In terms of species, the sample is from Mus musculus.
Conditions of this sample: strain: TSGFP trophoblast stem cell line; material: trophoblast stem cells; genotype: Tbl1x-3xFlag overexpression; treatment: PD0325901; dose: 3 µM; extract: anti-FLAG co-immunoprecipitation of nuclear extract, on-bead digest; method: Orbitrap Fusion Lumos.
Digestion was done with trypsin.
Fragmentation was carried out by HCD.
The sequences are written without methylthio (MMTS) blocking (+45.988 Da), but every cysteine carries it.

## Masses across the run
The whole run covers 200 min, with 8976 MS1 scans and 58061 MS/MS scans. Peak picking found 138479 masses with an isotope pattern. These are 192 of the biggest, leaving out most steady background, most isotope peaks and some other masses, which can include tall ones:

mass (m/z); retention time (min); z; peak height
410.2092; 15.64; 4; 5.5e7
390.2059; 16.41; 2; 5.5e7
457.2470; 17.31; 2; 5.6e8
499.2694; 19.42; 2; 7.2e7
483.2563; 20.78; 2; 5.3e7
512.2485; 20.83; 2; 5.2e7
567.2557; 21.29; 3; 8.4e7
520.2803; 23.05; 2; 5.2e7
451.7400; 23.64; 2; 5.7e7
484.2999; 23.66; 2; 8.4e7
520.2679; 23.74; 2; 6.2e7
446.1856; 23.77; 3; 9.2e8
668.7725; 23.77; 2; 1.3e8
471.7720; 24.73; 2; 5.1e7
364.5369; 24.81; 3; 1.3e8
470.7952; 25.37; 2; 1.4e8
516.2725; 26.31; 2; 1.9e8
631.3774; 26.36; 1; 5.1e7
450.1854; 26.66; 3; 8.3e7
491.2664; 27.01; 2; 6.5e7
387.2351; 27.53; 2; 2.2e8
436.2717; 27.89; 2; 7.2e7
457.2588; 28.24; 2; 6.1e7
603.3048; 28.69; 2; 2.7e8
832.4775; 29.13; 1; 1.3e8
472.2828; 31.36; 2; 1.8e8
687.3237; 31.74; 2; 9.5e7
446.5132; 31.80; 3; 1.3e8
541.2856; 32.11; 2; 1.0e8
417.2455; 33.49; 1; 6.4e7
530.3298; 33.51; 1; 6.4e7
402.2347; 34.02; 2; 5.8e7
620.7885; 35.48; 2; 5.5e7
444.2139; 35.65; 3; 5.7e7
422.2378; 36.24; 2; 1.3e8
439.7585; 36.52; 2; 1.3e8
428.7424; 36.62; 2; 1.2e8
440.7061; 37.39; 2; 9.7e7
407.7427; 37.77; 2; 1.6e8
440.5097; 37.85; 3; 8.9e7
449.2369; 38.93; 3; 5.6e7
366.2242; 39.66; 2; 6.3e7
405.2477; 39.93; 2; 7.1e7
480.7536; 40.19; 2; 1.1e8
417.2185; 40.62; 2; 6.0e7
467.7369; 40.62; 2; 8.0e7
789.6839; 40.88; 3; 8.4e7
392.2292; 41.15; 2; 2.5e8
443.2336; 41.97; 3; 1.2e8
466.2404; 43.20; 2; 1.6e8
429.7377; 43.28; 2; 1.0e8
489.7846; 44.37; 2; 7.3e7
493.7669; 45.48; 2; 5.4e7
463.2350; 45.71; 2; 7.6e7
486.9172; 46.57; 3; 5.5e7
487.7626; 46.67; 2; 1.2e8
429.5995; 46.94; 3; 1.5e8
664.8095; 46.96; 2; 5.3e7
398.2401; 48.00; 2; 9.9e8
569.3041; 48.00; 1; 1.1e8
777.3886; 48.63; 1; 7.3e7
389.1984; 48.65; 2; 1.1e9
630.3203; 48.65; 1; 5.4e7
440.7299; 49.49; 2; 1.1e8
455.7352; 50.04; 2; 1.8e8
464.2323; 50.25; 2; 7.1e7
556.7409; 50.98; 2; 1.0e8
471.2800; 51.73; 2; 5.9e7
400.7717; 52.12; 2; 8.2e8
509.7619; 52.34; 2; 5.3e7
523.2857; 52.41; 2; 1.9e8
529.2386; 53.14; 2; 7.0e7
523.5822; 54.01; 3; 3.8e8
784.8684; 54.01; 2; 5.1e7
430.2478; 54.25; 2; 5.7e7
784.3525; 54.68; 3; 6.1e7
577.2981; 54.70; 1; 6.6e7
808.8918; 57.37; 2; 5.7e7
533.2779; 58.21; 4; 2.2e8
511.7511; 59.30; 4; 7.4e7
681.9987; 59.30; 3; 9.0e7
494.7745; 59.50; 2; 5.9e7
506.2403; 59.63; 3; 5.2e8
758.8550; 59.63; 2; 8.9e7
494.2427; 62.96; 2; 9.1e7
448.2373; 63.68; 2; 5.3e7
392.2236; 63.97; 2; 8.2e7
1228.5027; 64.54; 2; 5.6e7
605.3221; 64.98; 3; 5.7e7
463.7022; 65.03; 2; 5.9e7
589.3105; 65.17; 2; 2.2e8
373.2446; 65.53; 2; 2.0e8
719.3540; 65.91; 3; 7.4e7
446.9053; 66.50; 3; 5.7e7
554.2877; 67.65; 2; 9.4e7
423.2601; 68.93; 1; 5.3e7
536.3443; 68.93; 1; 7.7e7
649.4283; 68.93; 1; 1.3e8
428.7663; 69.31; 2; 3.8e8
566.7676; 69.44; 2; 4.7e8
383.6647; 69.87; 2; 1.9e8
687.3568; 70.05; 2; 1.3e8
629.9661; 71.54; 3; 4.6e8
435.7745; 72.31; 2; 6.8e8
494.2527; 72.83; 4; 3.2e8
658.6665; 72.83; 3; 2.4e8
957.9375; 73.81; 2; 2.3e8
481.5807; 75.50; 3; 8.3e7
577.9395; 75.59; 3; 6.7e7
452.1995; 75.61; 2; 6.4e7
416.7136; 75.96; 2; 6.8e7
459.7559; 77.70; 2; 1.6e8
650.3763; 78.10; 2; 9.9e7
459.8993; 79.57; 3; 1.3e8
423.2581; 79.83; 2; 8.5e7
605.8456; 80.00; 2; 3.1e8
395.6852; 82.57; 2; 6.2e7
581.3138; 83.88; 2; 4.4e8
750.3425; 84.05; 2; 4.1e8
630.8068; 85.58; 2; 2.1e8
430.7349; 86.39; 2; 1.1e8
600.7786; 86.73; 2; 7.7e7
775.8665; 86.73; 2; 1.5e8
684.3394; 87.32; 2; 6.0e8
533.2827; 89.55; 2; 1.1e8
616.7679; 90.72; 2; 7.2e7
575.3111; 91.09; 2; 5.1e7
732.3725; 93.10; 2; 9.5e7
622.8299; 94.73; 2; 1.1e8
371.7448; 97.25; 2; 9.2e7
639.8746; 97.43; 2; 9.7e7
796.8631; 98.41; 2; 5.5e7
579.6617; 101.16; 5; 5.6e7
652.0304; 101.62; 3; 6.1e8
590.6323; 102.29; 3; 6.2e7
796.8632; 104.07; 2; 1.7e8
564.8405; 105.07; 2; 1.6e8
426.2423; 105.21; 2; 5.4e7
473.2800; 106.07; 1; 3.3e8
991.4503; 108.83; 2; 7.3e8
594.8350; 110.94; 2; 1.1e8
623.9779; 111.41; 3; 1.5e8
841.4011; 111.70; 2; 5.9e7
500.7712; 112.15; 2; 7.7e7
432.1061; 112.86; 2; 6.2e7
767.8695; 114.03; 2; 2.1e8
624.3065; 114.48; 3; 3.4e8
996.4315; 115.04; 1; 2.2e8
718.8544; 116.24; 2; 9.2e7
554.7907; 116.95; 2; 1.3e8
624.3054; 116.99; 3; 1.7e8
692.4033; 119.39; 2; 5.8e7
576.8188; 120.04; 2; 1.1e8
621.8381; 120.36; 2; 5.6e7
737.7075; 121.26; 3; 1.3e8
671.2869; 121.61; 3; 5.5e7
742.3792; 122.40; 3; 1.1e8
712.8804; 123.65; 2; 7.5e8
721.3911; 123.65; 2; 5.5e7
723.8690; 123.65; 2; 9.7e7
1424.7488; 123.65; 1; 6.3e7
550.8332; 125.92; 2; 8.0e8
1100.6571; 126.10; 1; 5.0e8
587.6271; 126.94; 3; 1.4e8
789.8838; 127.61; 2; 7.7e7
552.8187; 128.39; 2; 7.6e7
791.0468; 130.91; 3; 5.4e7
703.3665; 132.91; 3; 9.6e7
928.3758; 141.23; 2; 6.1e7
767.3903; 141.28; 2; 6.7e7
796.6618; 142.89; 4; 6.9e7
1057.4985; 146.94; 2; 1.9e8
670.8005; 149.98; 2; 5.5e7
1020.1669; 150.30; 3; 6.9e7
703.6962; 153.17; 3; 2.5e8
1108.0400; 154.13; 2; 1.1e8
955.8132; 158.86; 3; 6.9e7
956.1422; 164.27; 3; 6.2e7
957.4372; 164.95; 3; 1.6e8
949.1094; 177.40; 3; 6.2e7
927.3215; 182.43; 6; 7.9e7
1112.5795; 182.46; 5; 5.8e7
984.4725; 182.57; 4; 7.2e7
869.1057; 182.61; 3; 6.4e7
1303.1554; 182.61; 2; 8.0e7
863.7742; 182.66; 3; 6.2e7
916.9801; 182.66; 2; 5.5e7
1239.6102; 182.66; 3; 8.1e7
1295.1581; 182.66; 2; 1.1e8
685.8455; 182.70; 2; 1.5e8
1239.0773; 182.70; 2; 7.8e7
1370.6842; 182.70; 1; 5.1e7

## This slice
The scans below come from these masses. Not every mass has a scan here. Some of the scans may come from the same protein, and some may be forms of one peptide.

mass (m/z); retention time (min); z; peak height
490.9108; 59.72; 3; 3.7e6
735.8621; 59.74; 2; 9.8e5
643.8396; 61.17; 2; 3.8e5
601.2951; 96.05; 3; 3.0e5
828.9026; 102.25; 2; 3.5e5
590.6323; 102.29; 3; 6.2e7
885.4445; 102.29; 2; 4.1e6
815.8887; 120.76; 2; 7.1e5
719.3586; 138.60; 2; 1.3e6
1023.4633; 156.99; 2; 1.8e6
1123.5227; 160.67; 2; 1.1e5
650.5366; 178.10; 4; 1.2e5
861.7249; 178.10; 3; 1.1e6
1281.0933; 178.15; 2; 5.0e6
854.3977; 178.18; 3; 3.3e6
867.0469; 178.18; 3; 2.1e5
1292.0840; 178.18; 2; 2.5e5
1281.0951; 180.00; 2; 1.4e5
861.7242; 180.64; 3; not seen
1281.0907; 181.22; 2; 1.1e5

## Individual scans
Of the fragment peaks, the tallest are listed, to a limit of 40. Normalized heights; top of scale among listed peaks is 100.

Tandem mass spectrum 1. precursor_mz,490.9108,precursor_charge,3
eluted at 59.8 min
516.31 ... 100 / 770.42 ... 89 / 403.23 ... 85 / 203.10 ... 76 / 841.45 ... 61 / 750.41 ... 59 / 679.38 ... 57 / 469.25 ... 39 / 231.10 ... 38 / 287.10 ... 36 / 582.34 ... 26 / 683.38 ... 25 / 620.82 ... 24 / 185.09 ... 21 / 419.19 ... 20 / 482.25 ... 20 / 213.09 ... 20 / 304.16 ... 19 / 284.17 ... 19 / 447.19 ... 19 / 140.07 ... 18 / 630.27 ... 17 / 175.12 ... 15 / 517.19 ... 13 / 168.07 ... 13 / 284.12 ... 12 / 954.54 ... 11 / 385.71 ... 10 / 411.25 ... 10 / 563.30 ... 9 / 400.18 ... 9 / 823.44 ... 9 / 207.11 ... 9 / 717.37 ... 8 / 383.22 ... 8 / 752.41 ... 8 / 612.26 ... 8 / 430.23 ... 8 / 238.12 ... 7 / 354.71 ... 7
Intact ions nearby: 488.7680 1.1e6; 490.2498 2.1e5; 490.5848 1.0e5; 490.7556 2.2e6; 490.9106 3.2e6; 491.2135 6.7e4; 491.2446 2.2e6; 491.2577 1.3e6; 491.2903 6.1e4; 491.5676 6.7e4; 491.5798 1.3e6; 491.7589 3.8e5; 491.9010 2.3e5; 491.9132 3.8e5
Match: TEDGNLASTLGQHK
P(correct): 0.99
From: F-box-like/WD repeat-containing protein TBL1X (Tbl1x, Q9QXE7)
Labelled peaks:
y2: 284.17
y4: 469.25
y5: 582.34
y6: 683.38
y7: 770.42
y7²⁺: 385.71
y8: 841.45
y9: 954.54
y11²⁺: 563.30
y12²⁺: 620.82
b2: 231.10
b5: 517.19
b6: 630.27
y7-H2O: 752.41
y8-H2O: 823.44
b2-H2O: 213.09
b6-H2O: 612.26
a2: 203.10
int(DGN): 287.10
int(DGNL): 400.18

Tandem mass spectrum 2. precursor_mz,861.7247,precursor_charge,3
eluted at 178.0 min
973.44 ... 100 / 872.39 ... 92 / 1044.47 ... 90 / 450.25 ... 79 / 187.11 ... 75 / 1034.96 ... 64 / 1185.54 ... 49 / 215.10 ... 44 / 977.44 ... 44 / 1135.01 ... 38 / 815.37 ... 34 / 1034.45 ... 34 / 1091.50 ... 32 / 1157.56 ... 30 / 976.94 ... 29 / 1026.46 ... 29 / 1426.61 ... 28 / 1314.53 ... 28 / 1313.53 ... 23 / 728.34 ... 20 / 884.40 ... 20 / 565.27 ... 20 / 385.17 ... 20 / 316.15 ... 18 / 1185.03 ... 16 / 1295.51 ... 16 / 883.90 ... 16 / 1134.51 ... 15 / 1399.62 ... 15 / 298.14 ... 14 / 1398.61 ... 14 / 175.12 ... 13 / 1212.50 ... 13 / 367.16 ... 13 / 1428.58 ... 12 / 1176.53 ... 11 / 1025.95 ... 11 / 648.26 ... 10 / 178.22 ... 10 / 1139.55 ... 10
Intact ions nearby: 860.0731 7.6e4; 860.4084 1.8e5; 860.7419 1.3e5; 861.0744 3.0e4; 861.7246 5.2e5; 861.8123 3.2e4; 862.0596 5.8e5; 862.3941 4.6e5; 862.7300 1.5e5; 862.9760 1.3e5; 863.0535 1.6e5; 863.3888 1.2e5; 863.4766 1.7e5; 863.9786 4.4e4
Match: DVTSLDWNSDGTLLATGSYDGFAR plus a sodium ion in place of a proton (+21.982 Da), site not determined
P(correct): 0.90
From: F-box-like/WD repeat-containing protein TBL1X (Tbl1x, Q9QXE7)
Labelled peaks:
y1: 175.12
y4: 450.25
y5: 565.27
y6: 728.34
y7: 815.37
y8: 872.39
y9: 973.44
y10: 1044.47
y11: 1157.56
y17²⁺: 883.90
y18²⁺: 976.94
y19²⁺: 1034.45
y21²⁺: 1134.51
y22²⁺: 1185.03
b2: 215.10
b3: 316.15
b12: 1313.53
b13: 1426.61
y10-H2O: 1026.46
y11-H2O: 1139.55
y22-NH3²⁺: 1176.53
b3-H2O: 298.14
b4-H2O: 385.17
b12-H2O: 1295.51
a2: 187.11
a13: 1398.61
y17²⁺ iso1: 884.40
y18²⁺ iso1: 977.44
y19²⁺ iso1: 1034.96
y21²⁺ iso1: 1135.01
b12 iso1: 1314.53
a13 iso1: 1399.62

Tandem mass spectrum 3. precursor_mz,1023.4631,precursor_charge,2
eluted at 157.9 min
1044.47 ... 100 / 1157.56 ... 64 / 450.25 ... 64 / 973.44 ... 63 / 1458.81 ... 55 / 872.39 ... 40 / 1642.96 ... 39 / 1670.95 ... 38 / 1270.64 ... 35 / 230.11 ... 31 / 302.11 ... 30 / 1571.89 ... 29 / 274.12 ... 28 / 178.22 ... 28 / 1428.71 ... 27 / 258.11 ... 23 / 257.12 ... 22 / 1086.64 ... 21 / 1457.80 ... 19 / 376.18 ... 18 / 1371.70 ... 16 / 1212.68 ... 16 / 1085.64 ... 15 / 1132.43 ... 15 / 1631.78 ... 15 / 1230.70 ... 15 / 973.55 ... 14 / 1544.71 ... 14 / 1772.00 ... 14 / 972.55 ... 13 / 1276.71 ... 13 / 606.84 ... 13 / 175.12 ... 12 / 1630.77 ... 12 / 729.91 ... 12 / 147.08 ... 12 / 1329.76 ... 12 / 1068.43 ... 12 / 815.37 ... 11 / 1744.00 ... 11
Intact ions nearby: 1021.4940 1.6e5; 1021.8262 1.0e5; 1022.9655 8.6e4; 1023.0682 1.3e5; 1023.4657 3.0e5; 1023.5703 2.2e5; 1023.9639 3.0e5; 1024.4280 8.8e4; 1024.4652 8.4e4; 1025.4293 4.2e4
Against scan 2, this peptide measures about 537.24 Da lighter. Recurring here: that scan's y1, y4, y7, y8, y9, y10 and y11.
Match: DWNSDGTLLATGSYDGFAR
P(correct): 0.99
From: F-box-like/WD repeat-containing protein TBL1X (Tbl1x, Q9QXE7)
Labelled peaks:
y1: 175.12
y4: 450.25
y7: 815.37
y8: 872.39
y9: 973.44
y10: 1044.47
y11: 1157.56
y12: 1270.64
y13: 1371.70
y14: 1428.71
y16: 1630.77
b2: 302.11
a2: 274.12
int(ATG): 230.11
y16 iso1: 1631.78

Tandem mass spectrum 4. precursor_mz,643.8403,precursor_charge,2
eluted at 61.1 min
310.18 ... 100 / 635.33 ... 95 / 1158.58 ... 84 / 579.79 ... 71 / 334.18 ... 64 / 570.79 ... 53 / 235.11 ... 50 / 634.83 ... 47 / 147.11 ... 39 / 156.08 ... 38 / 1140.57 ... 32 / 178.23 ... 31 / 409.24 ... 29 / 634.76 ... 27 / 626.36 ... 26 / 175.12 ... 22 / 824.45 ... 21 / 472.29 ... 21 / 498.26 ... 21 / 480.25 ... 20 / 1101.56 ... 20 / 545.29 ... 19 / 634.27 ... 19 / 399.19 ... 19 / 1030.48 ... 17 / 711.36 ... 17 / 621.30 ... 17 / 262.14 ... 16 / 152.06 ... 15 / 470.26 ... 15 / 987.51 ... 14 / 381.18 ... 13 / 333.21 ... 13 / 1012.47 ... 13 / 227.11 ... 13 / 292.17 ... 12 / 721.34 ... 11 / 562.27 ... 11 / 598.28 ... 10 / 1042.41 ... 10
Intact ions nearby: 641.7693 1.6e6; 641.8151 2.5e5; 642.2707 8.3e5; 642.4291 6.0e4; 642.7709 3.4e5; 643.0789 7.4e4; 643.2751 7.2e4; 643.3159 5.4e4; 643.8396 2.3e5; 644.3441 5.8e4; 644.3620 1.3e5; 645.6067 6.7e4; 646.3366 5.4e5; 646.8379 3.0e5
Match: KGNYILSAGVDK, carrying a sodium ion in place of a proton (+21.982 Da) at an undetermined site
P(correct): 0.90
From: F-box-like/WD repeat-containing protein TBL1X (Tbl1x, Q9QXE7)
Labelled peaks:
y1: 147.11
y6: 598.28
y7: 711.36
y8: 824.45
y9: 987.51
y10: 1101.56
y11: 1158.58
y11²⁺: 579.79
b11: 1140.57
b11²⁺: 570.79
b11-NH3²⁺: 562.27
prec-H2O²⁺: 634.83
prec-NH3²⁺: 635.33

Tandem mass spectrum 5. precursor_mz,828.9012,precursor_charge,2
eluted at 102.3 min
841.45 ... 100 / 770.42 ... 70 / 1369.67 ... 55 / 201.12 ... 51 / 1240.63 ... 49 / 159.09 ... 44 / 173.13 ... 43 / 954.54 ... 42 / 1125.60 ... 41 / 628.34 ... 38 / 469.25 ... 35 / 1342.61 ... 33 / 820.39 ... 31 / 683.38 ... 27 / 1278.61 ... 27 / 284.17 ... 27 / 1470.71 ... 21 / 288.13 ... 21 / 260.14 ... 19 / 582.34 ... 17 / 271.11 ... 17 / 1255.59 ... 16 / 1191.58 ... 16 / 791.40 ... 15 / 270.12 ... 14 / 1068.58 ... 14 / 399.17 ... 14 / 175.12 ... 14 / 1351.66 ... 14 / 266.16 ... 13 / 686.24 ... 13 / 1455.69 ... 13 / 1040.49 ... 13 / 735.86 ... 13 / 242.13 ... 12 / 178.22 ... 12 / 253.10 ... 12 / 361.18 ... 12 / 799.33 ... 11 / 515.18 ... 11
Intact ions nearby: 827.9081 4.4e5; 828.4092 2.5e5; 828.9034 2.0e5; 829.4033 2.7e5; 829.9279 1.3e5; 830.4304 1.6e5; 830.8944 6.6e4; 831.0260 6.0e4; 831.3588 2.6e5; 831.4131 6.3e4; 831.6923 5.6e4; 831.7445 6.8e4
Relative to scan 1, the neutral mass is about 186.08 Da heavier. Recurring here: that scan's y2, y4, y5, y6, y7, y8 and y9.
Match: WTEDGNLASTLGQHK
P(correct): 0.99
From: F-box-like/WD repeat-containing protein TBL1X (Tbl1x, Q9QXE7)
Labelled peaks:
y2: 284.17
y4: 469.25
y5: 582.34
y6: 683.38
y7: 770.42
y8: 841.45
y9: 954.54
y10: 1068.58
y11: 1125.60
y12: 1240.63
y13: 1369.67
y14: 1470.71
y14²⁺: 735.86
b2: 288.13
y2-H2O: 266.16
y13-H2O: 1351.66
b2-H2O: 270.12
b3-H2O: 399.17
b6-NH3: 686.24
b7-NH3: 799.33
a2: 260.14
prec-NH3²⁺: 820.39
Imm-W: 159.09

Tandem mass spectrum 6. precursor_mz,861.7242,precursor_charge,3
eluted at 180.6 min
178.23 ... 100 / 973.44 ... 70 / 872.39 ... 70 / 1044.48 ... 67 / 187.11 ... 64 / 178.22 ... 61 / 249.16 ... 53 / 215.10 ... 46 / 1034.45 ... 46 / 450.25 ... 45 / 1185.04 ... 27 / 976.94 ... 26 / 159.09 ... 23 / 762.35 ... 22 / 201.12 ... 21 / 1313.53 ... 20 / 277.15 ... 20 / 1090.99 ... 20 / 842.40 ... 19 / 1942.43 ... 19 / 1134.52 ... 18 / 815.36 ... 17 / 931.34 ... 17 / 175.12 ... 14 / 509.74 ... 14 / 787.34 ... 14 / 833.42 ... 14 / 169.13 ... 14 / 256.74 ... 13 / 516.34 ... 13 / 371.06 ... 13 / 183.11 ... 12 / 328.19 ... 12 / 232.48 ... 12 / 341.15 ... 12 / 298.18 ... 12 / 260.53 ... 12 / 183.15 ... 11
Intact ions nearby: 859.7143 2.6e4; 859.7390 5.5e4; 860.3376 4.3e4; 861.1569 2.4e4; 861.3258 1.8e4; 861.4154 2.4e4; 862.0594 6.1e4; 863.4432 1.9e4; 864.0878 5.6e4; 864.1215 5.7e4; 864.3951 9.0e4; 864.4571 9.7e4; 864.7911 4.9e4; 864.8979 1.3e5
The same precursor as scan 2, but 3 min later. The peaks in common include that scan's y7, y8, y9, y10, y18²⁺, y19²⁺, y21²⁺ and y22²⁺.
Match: DVTSLDWNSDGTLLATGSYDGFAR plus a sodium ion in place of a proton (+21.982 Da), site not determined
P(correct): 0.90
From: F-box-like/WD repeat-containing protein TBL1X (Tbl1x, Q9QXE7)
Labelled peaks:
y1: 175.12
y4: 450.25
y7: 815.36
y8: 872.39
y9: 973.44
y10: 1044.48
y18²⁺: 976.94
y19²⁺: 1034.45
y20²⁺: 1090.99
y21²⁺: 1134.52
y22²⁺: 1185.04
b2: 215.10
b12: 1313.53
a2: 187.11
int(VT-H2O): 183.11
int(VT): 201.12
Imm-W: 159.09

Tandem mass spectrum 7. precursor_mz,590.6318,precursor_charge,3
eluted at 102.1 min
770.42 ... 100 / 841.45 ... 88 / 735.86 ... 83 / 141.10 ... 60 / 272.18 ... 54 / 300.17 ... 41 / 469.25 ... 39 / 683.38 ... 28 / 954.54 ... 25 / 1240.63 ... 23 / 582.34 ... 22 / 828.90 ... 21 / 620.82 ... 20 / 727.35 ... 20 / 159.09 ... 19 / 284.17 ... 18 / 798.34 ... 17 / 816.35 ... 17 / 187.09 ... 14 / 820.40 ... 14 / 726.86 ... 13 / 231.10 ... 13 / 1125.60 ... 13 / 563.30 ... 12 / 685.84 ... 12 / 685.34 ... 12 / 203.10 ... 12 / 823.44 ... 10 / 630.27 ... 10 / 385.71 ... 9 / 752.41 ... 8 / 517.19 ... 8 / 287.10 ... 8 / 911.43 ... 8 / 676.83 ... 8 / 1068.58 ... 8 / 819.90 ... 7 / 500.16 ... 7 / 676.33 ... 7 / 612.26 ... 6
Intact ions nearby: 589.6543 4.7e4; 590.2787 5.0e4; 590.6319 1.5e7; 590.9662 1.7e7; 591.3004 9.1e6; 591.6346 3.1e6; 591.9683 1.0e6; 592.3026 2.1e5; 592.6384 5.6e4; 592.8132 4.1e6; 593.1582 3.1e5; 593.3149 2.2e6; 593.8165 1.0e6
Against scan 5, this peptide measures about 113.09 Da heavier. The peaks in common include that scan's y6, y7, y8, y9, y10, y11, y12 and y14²⁺.
Match: IWTEDGNLASTLGQHK
P(correct): 0.99
From: F-box-like/WD repeat-containing protein TBL1X (Tbl1x, Q9QXE7)
Labelled peaks:
y2: 284.17
y4: 469.25
y5: 582.34
y6: 683.38
y7: 770.42
y7²⁺: 385.71
y8: 841.45
y9: 954.54
y10: 1068.58
y11: 1125.60
y11²⁺: 563.30
y12: 1240.63
y12²⁺: 620.82
y13²⁺: 685.34
y14²⁺: 735.86
y15²⁺: 828.90
b2: 300.17
b7: 816.35
y7-H2O: 752.41
y8-H2O: 823.44
y13-H2O²⁺: 676.33
y13-NH3²⁺: 676.83
y14-H2O²⁺: 726.86
y14-NH3²⁺: 727.35
y15-H2O²⁺: 819.90
y15-NH3²⁺: 820.40
b7-H2O: 798.34
b8-H2O: 911.43
a2: 272.18
int(TE-CO): 203.10
int(TE): 231.10
int(DGN): 287.10
Imm-W: 159.09
y13²⁺ iso1: 685.84

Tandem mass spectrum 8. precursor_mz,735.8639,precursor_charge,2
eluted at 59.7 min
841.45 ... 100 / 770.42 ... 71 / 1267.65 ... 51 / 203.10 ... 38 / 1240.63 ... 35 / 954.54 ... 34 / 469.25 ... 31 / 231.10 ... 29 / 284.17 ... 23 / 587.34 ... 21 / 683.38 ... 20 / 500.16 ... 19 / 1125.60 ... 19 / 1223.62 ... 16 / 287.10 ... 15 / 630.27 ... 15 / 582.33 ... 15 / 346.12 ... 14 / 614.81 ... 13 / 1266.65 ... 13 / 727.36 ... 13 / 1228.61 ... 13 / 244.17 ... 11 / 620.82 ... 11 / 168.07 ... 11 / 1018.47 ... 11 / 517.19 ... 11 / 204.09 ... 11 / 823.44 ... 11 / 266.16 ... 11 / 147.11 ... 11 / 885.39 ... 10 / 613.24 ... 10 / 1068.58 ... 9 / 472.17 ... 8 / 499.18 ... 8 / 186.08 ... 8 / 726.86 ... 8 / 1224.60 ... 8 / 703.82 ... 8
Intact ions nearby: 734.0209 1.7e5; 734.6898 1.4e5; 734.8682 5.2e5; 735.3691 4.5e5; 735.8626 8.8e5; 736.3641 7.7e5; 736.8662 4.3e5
The same neutral mass as scan 1, in a different charge state and at about the same time. Shared peaks include that scan's y2, y4, y5, y6, y7, y8, y9 and y12²⁺.
Match: TEDGNLASTLGQHK
P(correct): 0.99
From: F-box-like/WD repeat-containing protein TBL1X (Tbl1x, Q9QXE7)
Labelled peaks:
y1: 147.11
y2: 284.17
y4: 469.25
y5: 582.33
y6: 683.38
y7: 770.42
y8: 841.45
y9: 954.54
y10: 1068.58
y11: 1125.60
y12: 1240.63
y12²⁺: 620.82
b2: 231.10
b3: 346.12
b5: 517.19
b6: 630.27
y2-H2O: 266.16
y8-H2O: 823.44
b5-H2O: 499.18
b5-NH3: 500.16
b6-NH3: 613.24
a2: 203.10
prec-H2O²⁺: 726.86
int(DGN): 287.10
prec-H2O²⁺ iso1: 727.36

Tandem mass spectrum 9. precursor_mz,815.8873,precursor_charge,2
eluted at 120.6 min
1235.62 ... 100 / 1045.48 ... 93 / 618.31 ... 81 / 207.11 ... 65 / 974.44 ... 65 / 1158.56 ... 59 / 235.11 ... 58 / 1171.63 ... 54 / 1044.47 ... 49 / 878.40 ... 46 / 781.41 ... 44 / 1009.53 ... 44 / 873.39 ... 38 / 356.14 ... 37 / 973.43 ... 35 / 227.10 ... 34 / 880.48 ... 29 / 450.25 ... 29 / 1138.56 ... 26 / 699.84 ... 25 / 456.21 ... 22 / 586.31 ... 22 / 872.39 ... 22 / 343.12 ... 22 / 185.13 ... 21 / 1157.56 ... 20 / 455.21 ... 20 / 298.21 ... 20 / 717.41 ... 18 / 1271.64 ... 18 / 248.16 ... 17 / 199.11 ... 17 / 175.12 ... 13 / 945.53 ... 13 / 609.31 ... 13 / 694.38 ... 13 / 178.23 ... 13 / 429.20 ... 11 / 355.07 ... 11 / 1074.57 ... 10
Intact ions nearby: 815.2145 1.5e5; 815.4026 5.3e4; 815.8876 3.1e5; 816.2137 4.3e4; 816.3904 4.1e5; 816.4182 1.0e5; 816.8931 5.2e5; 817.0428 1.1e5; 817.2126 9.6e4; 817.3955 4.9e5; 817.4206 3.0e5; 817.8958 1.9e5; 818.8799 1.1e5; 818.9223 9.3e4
Relative to scan 3, this peptide measures about 415.15 Da lighter. Recurring here: that scan's y1, y4, y8, y9, y10 and y11.
Match: SDGTLLATGSYDGFAR
P(correct): 0.90
From: F-box-like/WD repeat-containing protein TBL1X (Tbl1x, Q9QXE7)
Labelled peaks:
y1: 175.12
y4: 450.25
y8: 872.39
y9: 973.43
y10: 1044.47
y11: 1157.56
b4-H2O: 343.12
b5-H2O: 456.21

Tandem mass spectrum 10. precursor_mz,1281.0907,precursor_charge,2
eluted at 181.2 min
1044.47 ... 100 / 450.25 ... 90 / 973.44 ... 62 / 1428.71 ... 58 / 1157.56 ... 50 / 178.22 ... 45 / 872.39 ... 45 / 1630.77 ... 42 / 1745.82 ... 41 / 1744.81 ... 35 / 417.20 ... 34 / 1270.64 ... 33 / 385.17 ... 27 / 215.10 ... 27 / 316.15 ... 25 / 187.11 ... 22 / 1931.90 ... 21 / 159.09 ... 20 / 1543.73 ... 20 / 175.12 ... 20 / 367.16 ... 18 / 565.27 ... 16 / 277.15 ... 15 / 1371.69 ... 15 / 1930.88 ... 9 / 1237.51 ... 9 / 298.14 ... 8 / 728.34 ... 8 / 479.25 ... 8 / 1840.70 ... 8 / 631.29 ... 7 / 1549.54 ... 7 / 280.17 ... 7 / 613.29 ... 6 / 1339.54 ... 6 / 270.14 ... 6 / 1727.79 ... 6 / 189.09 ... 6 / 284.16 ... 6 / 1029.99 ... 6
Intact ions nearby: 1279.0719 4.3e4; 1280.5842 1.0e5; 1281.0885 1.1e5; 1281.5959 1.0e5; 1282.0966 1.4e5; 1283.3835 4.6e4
Relative to scan 6, the neutral mass is about 21.98 Da lighter. The peaks in common include that scan's b2, y1, y4, y8, y9 and y10.
Match: DVTSLDWNSDGTLLATGSYDGFAR
P(correct): 0.99
From: F-box-like/WD repeat-containing protein TBL1X (Tbl1x, Q9QXE7)
Labelled peaks:
y1: 175.12
y4: 450.25
y5: 565.27
y8: 872.39
y9: 973.44
y10: 1044.47
y11: 1157.56
y12: 1270.64
y13: 1371.69
y14: 1428.71
y15: 1543.73
y16: 1630.77
y17: 1744.81
y18: 1930.88
b2: 215.10
b3: 316.15
b6: 631.29
y17-NH3: 1727.79
b3-H2O: 298.14
b4-H2O: 385.17
b6-H2O: 613.29
a2: 187.11
int(TS): 189.09
int(TSLD): 417.20
Imm-W: 159.09
y17 iso1: 1745.82
y18 iso1: 1931.90

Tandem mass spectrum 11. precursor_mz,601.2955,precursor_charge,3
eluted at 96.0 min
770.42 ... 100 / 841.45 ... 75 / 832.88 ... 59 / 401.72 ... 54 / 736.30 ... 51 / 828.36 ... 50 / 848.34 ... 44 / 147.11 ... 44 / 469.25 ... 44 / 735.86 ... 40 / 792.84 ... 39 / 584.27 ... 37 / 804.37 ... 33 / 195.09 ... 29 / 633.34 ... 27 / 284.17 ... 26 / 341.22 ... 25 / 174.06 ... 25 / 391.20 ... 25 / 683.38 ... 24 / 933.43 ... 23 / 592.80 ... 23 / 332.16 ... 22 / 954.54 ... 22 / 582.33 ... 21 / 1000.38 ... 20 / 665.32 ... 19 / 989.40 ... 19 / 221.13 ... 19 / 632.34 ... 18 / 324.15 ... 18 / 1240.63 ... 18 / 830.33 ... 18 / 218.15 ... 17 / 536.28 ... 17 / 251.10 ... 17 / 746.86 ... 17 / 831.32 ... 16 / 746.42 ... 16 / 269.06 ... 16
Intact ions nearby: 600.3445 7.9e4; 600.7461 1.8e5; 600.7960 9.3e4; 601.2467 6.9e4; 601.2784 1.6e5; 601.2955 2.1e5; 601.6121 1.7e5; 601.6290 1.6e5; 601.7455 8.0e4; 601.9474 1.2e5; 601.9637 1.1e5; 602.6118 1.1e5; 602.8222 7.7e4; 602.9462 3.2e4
Compared with scan 7, the neutral mass is about 31.99 Da heavier. Recurring here: that scan's y4, y5, y6, y7, y8, y9, y12 and y14²⁺. Shifted by that mass: scan 7's b2 to 332.16, b7 to 848.34.
Match: IW(diox)TEDGNLASTLGQHK
P(correct): 0.90
From: F-box-like/WD repeat-containing protein TBL1X (Tbl1x, Q9QXE7)
Labelled peaks:
y1: 147.11
y2: 284.17
y4: 469.25
y5: 582.33
y6: 683.38
y7: 770.42
y8: 841.45
y9: 954.54
y12: 1240.63
y14²⁺: 735.86
b2: 332.16
b7: 848.34
b7-H2O: 830.33
b7-NH3: 831.32

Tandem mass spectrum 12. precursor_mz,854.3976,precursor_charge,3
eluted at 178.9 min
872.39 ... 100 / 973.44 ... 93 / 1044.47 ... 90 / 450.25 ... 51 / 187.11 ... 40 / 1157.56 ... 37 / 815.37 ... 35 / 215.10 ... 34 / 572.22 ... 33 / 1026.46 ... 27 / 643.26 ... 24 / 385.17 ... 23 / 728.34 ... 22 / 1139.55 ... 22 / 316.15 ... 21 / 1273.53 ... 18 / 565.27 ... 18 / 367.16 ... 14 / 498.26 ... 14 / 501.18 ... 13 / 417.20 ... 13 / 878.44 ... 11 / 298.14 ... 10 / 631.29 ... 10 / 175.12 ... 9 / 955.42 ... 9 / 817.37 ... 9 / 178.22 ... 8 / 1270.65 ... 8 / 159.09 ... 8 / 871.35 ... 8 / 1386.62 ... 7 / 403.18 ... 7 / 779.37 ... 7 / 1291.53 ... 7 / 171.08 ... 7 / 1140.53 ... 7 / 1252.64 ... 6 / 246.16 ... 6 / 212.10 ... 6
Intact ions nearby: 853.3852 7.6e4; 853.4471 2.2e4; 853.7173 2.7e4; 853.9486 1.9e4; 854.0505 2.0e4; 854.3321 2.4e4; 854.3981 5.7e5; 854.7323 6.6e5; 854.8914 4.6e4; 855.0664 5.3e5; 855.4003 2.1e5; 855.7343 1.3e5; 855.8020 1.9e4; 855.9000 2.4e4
Same neutral mass as scan 10, in a different charge state, but 2 min earlier. The peaks in common include that scan's y1, y4, y5, y8, y9, y10, y11 and y12.
Match: DVTSLDWNSDGTLLATGSYDGFAR
P(correct): 0.99
From: F-box-like/WD repeat-containing protein TBL1X (Tbl1x, Q9QXE7)
Labelled peaks:
y1: 175.12
y2: 246.16
y4: 450.25
y5: 565.27
y6: 728.34
y7: 815.37
y8: 872.39
y9: 973.44
y10: 1044.47
y11: 1157.56
y12: 1270.65
b2: 215.10
b3: 316.15
b4: 403.18
b6: 631.29
b7: 817.37
y9-H2O: 955.42
y10-H2O: 1026.46
y11-H2O: 1139.55
y11-NH3: 1140.53
y12-H2O: 1252.64
b3-H2O: 298.14
b4-H2O: 385.17
b5-H2O: 498.26
b12-H2O: 1273.53
b13-H2O: 1386.62
a2: 187.11
int(TSLD): 417.20
Imm-W: 159.09

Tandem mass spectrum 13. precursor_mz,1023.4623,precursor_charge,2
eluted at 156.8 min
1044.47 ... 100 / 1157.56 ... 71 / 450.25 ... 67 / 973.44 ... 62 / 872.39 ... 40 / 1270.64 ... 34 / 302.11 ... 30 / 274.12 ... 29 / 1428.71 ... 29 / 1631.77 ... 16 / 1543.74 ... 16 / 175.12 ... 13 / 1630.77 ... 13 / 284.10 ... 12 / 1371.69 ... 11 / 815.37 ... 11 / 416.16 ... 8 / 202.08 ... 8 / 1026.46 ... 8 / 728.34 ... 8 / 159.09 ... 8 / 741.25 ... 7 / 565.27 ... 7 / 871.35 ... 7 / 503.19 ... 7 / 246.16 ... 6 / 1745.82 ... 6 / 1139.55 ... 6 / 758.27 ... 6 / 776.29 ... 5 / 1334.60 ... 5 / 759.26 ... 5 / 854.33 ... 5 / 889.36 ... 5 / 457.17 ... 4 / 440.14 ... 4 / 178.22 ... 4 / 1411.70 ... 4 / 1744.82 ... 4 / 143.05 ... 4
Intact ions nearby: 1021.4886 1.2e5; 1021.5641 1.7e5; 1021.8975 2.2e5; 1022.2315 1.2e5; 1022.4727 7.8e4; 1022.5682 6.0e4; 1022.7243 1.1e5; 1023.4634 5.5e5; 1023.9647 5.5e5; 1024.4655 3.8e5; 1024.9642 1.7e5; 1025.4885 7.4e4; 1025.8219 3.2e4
Same precursor as scan 3. Shared peaks include that scan's y8, y9, y10, y11, y12, y13, y14 and y16.
Match: DWNSDGTLLATGSYDGFAR
P(correct): 0.99
From: F-box-like/WD repeat-containing protein TBL1X (Tbl1x, Q9QXE7)
Labelled peaks:
y1: 175.12
y2: 246.16
y4: 450.25
y5: 565.27
y6: 728.34
y7: 815.37
y8: 872.39
y9: 973.44
y10: 1044.47
y11: 1157.56
y12: 1270.64
y13: 1371.69
y14: 1428.71
y15: 1543.74
y16: 1630.77
y17: 1744.82
b2: 302.11
b3: 416.16
b4: 503.19
b7: 776.29
y10-H2O: 1026.46
y11-H2O: 1139.55
y14-NH3: 1411.70
b2-H2O: 284.10
b7-H2O: 758.27
b7-NH3: 759.26
b8-H2O: 871.35
a2: 274.12
int(NS): 202.08
Imm-W: 159.09
y16 iso1: 1631.77
y17 iso1: 1745.82

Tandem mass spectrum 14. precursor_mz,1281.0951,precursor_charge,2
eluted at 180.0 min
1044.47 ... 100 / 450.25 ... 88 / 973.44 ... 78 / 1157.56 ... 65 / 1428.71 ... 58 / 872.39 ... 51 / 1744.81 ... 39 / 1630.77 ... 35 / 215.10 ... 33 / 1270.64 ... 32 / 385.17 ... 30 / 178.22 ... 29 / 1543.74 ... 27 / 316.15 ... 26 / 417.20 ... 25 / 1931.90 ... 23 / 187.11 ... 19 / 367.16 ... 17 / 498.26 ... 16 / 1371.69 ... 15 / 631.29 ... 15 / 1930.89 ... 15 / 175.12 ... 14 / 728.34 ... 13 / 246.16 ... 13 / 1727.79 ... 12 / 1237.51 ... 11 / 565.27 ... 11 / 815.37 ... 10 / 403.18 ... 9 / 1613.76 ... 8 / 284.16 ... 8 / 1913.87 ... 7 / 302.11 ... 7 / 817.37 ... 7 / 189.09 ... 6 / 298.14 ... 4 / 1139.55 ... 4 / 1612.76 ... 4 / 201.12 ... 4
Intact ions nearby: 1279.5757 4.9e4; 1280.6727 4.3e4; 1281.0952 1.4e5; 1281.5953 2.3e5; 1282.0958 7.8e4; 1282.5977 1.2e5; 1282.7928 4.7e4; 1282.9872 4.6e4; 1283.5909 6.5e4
The same neutral mass as scan 12, at another charge. Shared peaks include scan 12's y5, y6, y7, y8, y9, y10, y11 and y12.
Match: DVTSLDWNSDGTLLATGSYDGFAR
P(correct): 0.99
From: F-box-like/WD repeat-containing protein TBL1X (Tbl1x, Q9QXE7)
Labelled peaks:
y1: 175.12
y2: 246.16
y4: 450.25
y5: 565.27
y6: 728.34
y7: 815.37
y8: 872.39
y9: 973.44
y10: 1044.47
y11: 1157.56
y12: 1270.64
y13: 1371.69
y14: 1428.71
y15: 1543.74
y16: 1630.77
y17: 1744.81
y18: 1930.89
b2: 215.10
b3: 316.15
b4: 403.18
b6: 631.29
b7: 817.37
y11-H2O: 1139.55
y16-H2O: 1612.76
y17-NH3: 1727.79
y18-NH3: 1913.87
b3-H2O: 298.14
b4-H2O: 385.17
b5-H2O: 498.26
a2: 187.11
int(TS): 189.09
int(VT): 201.12
int(DW): 302.11
int(TSLD): 417.20
y16-H2O iso1: 1613.76
y18 iso1: 1931.90

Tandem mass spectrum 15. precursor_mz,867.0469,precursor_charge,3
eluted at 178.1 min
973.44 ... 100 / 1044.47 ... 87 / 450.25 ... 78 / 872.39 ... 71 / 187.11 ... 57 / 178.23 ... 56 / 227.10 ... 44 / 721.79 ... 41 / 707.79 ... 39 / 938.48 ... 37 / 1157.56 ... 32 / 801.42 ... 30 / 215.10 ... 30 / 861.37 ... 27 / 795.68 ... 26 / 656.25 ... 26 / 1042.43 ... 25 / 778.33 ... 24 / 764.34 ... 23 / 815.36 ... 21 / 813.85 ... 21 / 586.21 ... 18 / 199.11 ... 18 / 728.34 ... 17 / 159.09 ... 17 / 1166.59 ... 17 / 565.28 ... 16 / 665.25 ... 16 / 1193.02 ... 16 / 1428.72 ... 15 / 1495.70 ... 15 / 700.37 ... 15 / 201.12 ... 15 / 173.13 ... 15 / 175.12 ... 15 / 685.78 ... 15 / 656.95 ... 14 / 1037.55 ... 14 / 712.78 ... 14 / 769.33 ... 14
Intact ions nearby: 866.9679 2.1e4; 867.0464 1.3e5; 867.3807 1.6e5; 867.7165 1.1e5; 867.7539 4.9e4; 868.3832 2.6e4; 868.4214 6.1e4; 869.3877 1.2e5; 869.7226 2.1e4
Relative to scan 14, the neutral mass is about 37.94 Da heavier. Recurring here: scan 14's y5, y6, y7, y8, y9, y10, y11 and y14.
Match: DVTSLDWNSDGTLLATGSYDGFAR with a calcium ion in place of two protons (+37.947 Da); the site is not settled
P(correct): 0.90
From: F-box-like/WD repeat-containing protein TBL1X (Tbl1x, Q9QXE7)
Labelled peaks:
y1: 175.12
y4: 450.25
y5: 565.28
y6: 728.34
y7: 815.36
y8: 872.39
y9: 973.44
y10: 1044.47
y11: 1157.56
y14: 1428.72
y19²⁺: 1042.43
y22²⁺: 1193.02
y22³⁺: 795.68
b2: 215.10
a2: 187.11
prec-NH3³⁺: 861.37
int(VT-CO): 173.13
int(VT): 201.12
Imm-W: 159.09

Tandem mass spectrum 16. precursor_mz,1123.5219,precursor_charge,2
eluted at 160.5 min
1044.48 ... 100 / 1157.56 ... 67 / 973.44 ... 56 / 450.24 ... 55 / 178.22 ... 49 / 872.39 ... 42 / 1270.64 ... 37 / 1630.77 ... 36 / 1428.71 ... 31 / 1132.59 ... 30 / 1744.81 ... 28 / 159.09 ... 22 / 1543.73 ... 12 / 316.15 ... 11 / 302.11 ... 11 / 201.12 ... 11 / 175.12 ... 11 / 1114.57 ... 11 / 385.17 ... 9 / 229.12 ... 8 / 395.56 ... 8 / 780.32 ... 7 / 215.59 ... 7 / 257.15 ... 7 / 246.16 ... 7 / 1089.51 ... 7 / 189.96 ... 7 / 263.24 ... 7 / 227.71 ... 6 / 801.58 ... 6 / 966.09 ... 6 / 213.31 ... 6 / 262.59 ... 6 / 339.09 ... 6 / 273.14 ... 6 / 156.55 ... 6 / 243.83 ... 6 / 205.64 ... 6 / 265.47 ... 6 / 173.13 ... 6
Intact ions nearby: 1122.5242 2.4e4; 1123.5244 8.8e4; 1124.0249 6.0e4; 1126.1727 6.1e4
Relative to scan 3, the neutral mass is about 200.12 Da heavier. Shared peaks include that scan's y4, y8, y9, y10, y11, y12, y14 and y16.
Match: SLDWNSDGTLLATGSYDGFAR
P(correct): 0.99
From: F-box-like/WD repeat-containing protein TBL1X (Tbl1x, Q9QXE7)
Labelled peaks:
y1: 175.12
y2: 246.16
y4: 450.24
y8: 872.39
y9: 973.44
y10: 1044.48
y11: 1157.56
y12: 1270.64
y14: 1428.71
y15: 1543.73
y16: 1630.77
y17: 1744.81
b2: 201.12
b3: 316.15
a2: 173.13
int(LD): 229.12
int(DW): 302.11
Imm-W: 159.09

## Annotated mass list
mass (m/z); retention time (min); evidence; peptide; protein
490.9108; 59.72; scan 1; TEDGNLASTLGQHK; Tbl1x
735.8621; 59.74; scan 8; TEDGNLASTLGQHK; Tbl1x
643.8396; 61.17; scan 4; KGNYILSAGVDK and a sodium ion in place of a proton (+21.982 Da), position not fixed by the fragments; Tbl1x
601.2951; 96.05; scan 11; IW(diox)TEDGNLASTLGQHK; Tbl1x
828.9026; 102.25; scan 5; WTEDGNLASTLGQHK; Tbl1x
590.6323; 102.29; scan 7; IWTEDGNLASTLGQHK; Tbl1x
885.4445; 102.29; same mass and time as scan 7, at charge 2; IWTEDGNLASTLGQHK; Tbl1x
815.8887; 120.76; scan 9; SDGTLLATGSYDGFAR; Tbl1x
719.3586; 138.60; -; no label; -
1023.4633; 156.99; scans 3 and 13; DWNSDGTLLATGSYDGFAR; Tbl1x
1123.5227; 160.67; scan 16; SLDWNSDGTLLATGSYDGFAR; Tbl1x
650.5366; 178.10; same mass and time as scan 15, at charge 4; DVTSLDWNSDGTLLATGSYDGFAR and a calcium ion in place of two protons (+37.947 Da), position not fixed by the fragments; Tbl1x
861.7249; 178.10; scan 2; DVTSLDWNSDGTLLATGSYDGFAR plus a sodium ion in place of a proton (+21.982 Da), site not determined; Tbl1x
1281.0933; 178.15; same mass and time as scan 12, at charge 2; DVTSLDWNSDGTLLATGSYDGFAR; Tbl1x
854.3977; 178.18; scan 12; DVTSLDWNSDGTLLATGSYDGFAR; Tbl1x
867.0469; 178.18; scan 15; DVTSLDWNSDGTLLATGSYDGFAR and a calcium ion in place of two protons (+37.947 Da), position not fixed by the fragments; Tbl1x
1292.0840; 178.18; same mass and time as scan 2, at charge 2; DVTSLDWNSDGTLLATGSYDGFAR + a sodium ion in place of a proton (+21.982 Da) (site open); Tbl1x
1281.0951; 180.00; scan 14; DVTSLDWNSDGTLLATGSYDGFAR; Tbl1x
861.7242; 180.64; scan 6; DVTSLDWNSDGTLLATGSYDGFAR and a sodium ion in place of a proton (+21.982 Da), position not fixed by the fragments; Tbl1x
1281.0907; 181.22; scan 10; DVTSLDWNSDGTLLATGSYDGFAR; Tbl1x

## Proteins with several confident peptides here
- Scans 1, 2, 3, 4, 5, 6, 7, 8, 9, 10, 11, 12, 13, 14, 15 and 16: 8 peptides of F-box-like/WD repeat-containing protein TBL1X (Tbl1x, Q9QXE7). These scans cover residues 240-279 and 290-301 of its 527 residues.